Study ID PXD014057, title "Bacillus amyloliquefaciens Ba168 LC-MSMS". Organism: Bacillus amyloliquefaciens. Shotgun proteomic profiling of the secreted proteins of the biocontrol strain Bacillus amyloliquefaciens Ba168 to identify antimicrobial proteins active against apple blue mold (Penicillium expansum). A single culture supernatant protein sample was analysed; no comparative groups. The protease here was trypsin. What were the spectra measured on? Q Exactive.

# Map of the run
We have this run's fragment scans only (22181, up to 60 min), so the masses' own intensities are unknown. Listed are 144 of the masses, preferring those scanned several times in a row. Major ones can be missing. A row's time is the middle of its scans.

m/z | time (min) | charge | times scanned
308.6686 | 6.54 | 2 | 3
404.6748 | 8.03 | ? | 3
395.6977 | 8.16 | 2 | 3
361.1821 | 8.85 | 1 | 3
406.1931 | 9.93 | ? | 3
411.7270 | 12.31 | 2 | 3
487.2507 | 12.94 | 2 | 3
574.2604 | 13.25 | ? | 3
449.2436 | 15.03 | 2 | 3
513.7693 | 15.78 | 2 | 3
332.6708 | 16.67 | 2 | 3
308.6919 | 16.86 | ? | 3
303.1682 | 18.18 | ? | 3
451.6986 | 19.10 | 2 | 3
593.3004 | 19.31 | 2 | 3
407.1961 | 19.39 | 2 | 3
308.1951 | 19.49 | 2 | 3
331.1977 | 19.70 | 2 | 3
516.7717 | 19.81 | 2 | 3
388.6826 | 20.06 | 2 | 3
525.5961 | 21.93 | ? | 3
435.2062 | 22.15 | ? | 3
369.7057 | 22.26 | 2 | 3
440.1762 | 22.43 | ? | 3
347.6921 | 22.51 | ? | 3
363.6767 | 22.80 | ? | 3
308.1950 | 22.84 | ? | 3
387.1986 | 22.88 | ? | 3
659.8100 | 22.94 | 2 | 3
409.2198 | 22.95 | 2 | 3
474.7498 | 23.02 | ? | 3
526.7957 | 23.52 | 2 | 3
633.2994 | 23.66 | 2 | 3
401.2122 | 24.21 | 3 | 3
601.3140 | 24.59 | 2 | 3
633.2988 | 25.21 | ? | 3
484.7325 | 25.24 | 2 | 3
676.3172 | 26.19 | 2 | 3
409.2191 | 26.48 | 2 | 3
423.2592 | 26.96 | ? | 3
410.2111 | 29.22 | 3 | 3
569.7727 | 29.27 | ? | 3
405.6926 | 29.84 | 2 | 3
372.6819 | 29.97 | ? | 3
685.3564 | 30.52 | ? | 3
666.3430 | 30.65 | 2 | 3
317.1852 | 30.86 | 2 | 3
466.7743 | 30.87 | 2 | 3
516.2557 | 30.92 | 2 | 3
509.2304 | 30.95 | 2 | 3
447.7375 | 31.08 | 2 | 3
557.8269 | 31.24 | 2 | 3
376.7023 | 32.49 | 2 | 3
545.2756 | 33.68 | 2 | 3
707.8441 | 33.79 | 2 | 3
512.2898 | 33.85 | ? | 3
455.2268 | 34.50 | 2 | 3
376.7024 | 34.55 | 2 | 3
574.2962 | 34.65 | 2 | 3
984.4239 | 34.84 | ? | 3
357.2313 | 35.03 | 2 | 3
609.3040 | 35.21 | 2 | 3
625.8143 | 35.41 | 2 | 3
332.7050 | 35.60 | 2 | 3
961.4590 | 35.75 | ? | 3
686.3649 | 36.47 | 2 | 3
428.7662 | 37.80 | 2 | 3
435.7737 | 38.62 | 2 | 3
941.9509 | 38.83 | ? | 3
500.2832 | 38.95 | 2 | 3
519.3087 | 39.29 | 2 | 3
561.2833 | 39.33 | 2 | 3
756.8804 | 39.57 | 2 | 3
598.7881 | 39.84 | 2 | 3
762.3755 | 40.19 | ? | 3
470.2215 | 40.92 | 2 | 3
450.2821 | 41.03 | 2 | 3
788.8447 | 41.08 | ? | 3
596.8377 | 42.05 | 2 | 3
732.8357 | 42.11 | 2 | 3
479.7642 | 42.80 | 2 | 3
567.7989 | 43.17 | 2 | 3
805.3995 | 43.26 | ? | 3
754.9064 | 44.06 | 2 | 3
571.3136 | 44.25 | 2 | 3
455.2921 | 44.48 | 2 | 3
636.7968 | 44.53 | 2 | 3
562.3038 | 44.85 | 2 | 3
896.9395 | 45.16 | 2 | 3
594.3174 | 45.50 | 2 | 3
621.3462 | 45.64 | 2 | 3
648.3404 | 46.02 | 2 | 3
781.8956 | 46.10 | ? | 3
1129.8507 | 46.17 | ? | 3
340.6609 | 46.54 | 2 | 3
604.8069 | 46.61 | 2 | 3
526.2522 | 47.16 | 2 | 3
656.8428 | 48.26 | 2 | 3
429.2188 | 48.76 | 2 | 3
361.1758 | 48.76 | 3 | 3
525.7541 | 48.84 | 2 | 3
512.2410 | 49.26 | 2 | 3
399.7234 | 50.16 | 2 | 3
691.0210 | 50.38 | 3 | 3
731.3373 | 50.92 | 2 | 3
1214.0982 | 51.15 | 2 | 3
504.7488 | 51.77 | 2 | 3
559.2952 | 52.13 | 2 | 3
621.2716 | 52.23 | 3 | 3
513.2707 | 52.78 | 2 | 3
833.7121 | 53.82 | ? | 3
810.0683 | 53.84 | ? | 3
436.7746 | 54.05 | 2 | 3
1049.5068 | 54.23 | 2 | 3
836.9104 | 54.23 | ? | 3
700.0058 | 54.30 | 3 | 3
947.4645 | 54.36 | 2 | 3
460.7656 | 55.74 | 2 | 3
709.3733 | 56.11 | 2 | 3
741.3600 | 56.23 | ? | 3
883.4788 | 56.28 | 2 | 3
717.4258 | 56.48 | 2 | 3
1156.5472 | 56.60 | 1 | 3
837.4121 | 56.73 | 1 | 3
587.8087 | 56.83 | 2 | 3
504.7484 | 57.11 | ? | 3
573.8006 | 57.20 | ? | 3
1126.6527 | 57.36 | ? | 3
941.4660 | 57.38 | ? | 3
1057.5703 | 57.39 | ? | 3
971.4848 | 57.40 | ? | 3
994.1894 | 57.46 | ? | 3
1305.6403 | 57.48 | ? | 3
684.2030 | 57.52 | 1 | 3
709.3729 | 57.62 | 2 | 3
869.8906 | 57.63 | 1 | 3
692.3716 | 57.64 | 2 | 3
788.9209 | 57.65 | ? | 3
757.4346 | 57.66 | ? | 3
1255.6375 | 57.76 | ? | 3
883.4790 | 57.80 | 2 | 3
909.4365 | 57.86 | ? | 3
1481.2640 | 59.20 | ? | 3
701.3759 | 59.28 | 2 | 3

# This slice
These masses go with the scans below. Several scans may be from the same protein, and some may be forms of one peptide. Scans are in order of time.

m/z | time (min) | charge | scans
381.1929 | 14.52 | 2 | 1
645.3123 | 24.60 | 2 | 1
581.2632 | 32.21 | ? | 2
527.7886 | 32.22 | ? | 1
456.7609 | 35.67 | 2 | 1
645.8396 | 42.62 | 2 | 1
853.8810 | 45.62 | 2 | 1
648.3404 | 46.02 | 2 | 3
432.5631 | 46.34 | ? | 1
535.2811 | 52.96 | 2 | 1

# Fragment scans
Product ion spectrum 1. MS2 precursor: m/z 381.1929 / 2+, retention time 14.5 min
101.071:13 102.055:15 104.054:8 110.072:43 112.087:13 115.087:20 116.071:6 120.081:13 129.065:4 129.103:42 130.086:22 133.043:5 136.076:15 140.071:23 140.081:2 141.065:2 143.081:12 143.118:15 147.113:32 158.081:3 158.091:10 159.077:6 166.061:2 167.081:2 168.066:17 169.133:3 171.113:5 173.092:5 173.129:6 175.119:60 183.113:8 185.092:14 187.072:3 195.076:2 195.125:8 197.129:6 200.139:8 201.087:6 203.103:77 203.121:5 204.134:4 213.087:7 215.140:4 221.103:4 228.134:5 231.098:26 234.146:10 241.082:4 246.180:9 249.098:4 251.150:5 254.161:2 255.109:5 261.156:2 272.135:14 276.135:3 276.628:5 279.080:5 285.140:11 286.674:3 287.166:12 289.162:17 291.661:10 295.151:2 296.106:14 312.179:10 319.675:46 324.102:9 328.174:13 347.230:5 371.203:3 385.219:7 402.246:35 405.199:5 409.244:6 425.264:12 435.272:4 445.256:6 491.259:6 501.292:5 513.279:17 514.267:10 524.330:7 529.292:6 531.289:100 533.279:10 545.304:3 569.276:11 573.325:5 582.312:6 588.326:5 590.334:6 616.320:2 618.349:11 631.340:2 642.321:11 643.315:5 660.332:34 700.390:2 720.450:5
Peaks accounted for: 531.29 -> y5; 203.10 -> a2; 129.10 -> y1-H2O; 660.33 -> y6; 147.11 -> y1; 231.10 -> b2; 130.09 -> y1-NH3; 102.06 -> E immonium; 101.07 -> Q immonium; 642.32 -> y6-H2O; 514.27 -> y5-NH3; 385.22 -> y4-H2O; 213.09 -> b2-H2O; 261.16 -> y2
First choice: TEQAANK
Posterior probability: 25%

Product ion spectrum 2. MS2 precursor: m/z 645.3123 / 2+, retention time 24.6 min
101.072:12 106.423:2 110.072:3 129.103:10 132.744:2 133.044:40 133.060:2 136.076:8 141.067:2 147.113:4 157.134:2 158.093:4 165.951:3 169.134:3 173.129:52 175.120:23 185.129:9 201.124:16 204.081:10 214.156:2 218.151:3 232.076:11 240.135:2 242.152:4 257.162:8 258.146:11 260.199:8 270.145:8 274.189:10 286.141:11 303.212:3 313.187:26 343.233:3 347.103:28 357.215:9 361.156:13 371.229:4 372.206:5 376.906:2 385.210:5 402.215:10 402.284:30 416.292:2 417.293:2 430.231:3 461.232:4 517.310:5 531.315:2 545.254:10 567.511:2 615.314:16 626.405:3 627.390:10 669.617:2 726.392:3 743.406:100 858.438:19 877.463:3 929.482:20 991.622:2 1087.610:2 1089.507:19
Peaks accounted for: 743.41 -> y6; 173.13 -> a2; 133.04 -> C(cam) immonium; 402.28 -> y3; 347.10 -> int C(+57.02)AD; 1089.51 -> y9; 858.44 -> y7; 201.12 -> b2; 361.16 -> b3; 232.08 -> int C(+57.02)A; 545.25 -> y9^2; 129.10 -> y1-H2O; 204.08 -> int C(+57.02)A-CO; 517.31 -> y4; 372.21 -> y6^2; 147.11 -> y1; 303.21 -> y2
First choice: SLC(+57.02)ADPEDVRK
Posterior probability: 99%

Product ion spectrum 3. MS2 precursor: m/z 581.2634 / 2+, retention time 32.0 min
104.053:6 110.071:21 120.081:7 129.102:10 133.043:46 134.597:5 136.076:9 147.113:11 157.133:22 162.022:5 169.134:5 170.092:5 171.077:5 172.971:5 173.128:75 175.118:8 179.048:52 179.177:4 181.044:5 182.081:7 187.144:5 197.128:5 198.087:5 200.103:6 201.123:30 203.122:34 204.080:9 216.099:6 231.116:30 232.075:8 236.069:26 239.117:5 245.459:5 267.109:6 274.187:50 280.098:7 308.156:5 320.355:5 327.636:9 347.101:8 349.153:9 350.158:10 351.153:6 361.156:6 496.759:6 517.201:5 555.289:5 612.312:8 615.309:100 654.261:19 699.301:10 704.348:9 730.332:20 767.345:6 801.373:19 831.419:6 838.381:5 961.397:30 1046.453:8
Against scan 2, this peptide measures about 128.10 Da lighter. Recurring here: scan 2's b2 and b3. Shifted by that mass, divided by the ion's charge: that scan's y2 to 175.12 (y1 here), y3 to 274.19 (y2 here), y6 to 615.31 (y5 here), y6^2 to 308.16 (y5^2 here), y7 to 730.33 (y6 here).
Peaks accounted for: 615.31 -> y5; 173.13 -> a2; 274.19 -> y2; 133.04 -> C(cam) immonium; 961.40 -> y8; 201.12 -> b2; 730.33 -> y6; 801.37 -> y7; 347.10 -> int C(+57.02)AD; 175.12 -> y1; 361.16 -> b3; 308.16 -> y5^2
First choice: SLC(+57.02)ADPEDVR
Posterior probability: 99%

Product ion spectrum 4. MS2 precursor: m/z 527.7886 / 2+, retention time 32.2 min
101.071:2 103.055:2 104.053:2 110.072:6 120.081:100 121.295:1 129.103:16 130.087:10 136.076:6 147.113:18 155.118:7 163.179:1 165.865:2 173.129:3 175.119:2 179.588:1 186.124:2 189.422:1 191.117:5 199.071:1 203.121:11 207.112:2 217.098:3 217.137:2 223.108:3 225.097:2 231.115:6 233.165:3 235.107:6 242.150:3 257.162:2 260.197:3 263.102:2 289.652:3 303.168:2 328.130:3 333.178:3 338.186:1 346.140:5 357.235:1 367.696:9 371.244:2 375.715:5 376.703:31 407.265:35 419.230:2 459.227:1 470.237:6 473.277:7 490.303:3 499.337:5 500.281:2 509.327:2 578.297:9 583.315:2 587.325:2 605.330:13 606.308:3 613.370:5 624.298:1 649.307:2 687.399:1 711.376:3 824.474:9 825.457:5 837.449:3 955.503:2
Peaks accounted for: 147.11 -> y1; 129.10 -> y1-H2O; 203.12 -> a2; 130.09 -> y1-NH3; 824.47 -> y7; 470.24 -> y4; 110.07 -> H immonium; 231.12 -> b2; 711.38 -> y6; 333.18 -> y3; 955.50 -> y8; 583.32 -> y5; 101.07 -> Q immonium; 104.05 -> M immonium
First choice: VMIQLHGEK
Posterior probability: 99%

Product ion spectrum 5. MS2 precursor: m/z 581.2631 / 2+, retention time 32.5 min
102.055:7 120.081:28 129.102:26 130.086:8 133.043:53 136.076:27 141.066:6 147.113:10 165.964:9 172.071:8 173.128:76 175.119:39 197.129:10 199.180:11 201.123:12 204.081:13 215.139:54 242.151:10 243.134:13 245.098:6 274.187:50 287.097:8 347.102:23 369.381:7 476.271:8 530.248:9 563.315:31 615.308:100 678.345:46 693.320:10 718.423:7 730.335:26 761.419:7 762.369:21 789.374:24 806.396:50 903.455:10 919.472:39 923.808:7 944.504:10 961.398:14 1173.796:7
Same precursor as scan 3. The peaks in common include scan 3's b2, y1, y2, y5, y6 and y8.
Peaks accounted for: 615.31 -> y5; 173.13 -> a2; 133.04 -> C(cam) immonium; 274.19 -> y2; 175.12 -> y1; 730.34 -> y6; 347.10 -> int C(+57.02)AD; 961.40 -> y8; 201.12 -> b2; 102.06 -> E immonium
First choice: SLC(+57.02)ADPEDVR
Posterior probability: 99%

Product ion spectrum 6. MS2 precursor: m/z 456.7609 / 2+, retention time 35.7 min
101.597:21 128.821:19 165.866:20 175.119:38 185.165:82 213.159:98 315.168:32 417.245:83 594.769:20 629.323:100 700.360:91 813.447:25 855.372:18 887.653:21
Peaks accounted for: 629.32 -> y5; 213.16 -> b2; 700.36 -> y6; 417.25 -> y3; 185.17 -> a2; 175.12 -> y1; 315.17 -> y5^2; 813.45 -> y7
First choice: VLAPDIER
Posterior probability: 99%

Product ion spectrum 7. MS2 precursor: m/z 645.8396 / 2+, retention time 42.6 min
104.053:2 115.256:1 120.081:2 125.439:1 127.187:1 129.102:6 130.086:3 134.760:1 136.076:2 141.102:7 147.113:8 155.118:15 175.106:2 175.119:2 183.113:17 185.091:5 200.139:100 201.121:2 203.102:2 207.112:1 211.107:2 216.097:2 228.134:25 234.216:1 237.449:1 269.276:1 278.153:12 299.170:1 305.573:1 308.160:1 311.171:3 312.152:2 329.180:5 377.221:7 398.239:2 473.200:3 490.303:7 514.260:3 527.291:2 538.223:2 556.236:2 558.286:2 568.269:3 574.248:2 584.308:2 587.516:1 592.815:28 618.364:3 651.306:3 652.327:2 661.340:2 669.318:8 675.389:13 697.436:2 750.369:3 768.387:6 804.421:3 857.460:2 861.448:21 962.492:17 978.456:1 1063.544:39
Peaks accounted for: 200.14 -> a2; 1063.54 -> y11; 228.13 -> b2; 861.45 -> y9; 962.49 -> y10; 675.39 -> y7; 278.15 -> y2; 147.11 -> y1; 377.22 -> y3; 490.30 -> y4; 129.10 -> y1-H2O; 185.09 -> int TT-H2O; 329.18 -> b3; 311.17 -> b3-H2O; 130.09 -> y1-NH3; 804.42 -> y8; 618.36 -> y6; 203.10 -> int TT; 175.11 -> int TT-CO; 312.15 -> b3-NH3; 211.11 -> b2-NH3; 104.05 -> M immonium; 299.17 -> int GGAL
First choice: NITTGEGGALVMK
Posterior probability: 99%

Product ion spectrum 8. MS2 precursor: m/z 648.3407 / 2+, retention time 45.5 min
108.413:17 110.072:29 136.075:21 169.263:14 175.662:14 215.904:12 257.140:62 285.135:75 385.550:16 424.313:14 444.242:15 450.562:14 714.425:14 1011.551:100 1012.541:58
Peaks accounted for: 1011.55 -> y9; 285.14 -> b2; 257.14 -> a2; 110.07 -> H immonium; 714.43 -> y6
First choice: HFPAELPVTER
Posterior probability: 60%

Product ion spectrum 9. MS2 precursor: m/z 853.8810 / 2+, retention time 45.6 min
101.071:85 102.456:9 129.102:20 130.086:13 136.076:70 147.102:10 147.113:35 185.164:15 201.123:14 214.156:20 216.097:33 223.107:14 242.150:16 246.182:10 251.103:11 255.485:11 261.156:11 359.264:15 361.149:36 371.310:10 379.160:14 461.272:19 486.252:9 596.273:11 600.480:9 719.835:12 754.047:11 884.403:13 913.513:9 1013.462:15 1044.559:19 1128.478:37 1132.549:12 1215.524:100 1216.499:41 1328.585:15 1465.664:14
Peaks accounted for: 1215.52 -> y10; 101.07 -> Q immonium; 136.08 -> Y immonium; 1128.48 -> y9; 361.15 -> b3-H2O; 147.11 -> y1; 216.10 -> int SQ; 214.16 -> int QL-CO; 129.10 -> y1-H2O; 242.15 -> int QL; 359.26 -> y3; 1328.59 -> y11; 1013.46 -> y8; 201.12 -> int LS; 379.16 -> b3; 223.11 -> a2; 884.40 -> y7; 130.09 -> y1-NH3; 719.84 -> y12-H2O^2; 251.10 -> b2; 246.18 -> y2
First choice: YSQLSDEDC(+57.02)SYIVK
Posterior probability: 99%

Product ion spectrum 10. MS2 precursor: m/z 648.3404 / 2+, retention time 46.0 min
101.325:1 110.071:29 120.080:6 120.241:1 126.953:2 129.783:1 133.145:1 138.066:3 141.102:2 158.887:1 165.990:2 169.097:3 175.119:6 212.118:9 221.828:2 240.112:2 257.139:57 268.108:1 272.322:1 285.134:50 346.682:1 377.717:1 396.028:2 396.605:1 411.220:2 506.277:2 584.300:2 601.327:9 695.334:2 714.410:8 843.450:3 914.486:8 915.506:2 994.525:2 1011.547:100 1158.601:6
Peaks accounted for: 1011.55 -> y9; 257.14 -> a2; 285.13 -> b2; 110.07 -> H immonium; 601.33 -> y5; 714.41 -> y6; 914.49 -> y8; 175.12 -> y1; 120.08 -> F immonium; 1158.60 -> y10; 169.10 -> int PA; 843.45 -> y7; 506.28 -> y9^2; 411.22 -> int PAEL; 584.30 -> y5-NH3; 141.10 -> int PA-CO; 695.33 -> b6; 994.53 -> y9-NH3
First choice: HFPAELPVTER
Posterior probability: 99%

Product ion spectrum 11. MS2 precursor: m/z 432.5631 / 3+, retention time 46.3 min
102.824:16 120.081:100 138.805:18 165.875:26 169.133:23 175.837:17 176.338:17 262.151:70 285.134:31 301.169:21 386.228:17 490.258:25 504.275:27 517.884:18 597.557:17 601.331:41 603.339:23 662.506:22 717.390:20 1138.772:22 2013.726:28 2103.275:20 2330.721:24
Peaks accounted for: 120.08 -> F immonium; 601.33 -> y5; 285.13 -> b2; 504.28 -> y4; 301.17 -> y5^2
First choice: HFPAELPVTER
Posterior probability: 90%

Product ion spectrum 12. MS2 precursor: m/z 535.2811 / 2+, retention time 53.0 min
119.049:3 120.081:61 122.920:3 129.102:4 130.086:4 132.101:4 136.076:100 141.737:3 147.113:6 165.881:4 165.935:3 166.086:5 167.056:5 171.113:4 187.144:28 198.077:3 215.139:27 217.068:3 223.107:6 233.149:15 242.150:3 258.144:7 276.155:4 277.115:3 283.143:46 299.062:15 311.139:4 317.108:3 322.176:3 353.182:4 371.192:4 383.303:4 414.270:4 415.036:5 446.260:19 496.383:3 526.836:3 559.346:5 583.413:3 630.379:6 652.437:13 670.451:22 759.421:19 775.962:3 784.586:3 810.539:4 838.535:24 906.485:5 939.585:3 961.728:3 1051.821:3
Peaks accounted for: none made
First choice: unknown

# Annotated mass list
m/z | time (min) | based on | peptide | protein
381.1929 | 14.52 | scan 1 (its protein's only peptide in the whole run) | TEQAANK (only a guess) | fbp, if the peptide is right (rests on one peptide)
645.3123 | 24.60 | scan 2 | SLC(+57.02)ADPEDVRK | UDP-4-amino-4, 6-dideoxy-N-acetyl-beta-L-altrosamine transaminase (A0AAP7N7W1)
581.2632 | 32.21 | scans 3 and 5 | SLC(+57.02)ADPEDVR | UDP-4-amino-4, 6-dideoxy-N-acetyl-beta-L-altrosamine transaminase (A0AAP7N7W1)
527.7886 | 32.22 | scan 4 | VMIQLHGEK | Uroporphyrinogen-III synthase (A0AAP7NBM1)
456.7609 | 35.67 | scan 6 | VLAPDIER | Uroporphyrinogen-III synthase (A0AAP7NBM1)
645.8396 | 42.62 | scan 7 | NITTGEGGALVMK | UDP-4-amino-4, 6-dideoxy-N-acetyl-beta-L-altrosamine transaminase (A0AAP7N7W1)
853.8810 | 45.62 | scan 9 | YSQLSDEDC(+57.02)SYIVK | UDP-4-amino-4, 6-dideoxy-N-acetyl-beta-L-altrosamine transaminase (A0AAP7N7W1)
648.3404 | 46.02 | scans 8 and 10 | HFPAELPVTER | UDP-4-amino-4, 6-dideoxy-N-acetyl-beta-L-altrosamine transaminase (A0AAP7N7W1)
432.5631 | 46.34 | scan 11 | HFPAELPVTER | UDP-4-amino-4, 6-dideoxy-N-acetyl-beta-L-altrosamine transaminase (A0AAP7N7W1)
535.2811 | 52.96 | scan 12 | unassigned | -

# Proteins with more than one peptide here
- Scans 2, 3, 5, 7, 9, 10 and 11: 5 peptides of UDP-4-amino-4, 6-dideoxy-N-acetyl-beta-L-altrosamine transaminase (BKP66_08805, A0AAP7N7W1). These scans cover residues 95-105, 173-185, 328-338 and 349-362 of its 376 residues. Scan 8 may belong here too.
- Scans 4 and 6: 2 peptides of Uroporphyrinogen-III synthase (BKP66_03280, A0AAP7NBM1). These scans cover residues 140-148 and 247-254 of its 272 residues.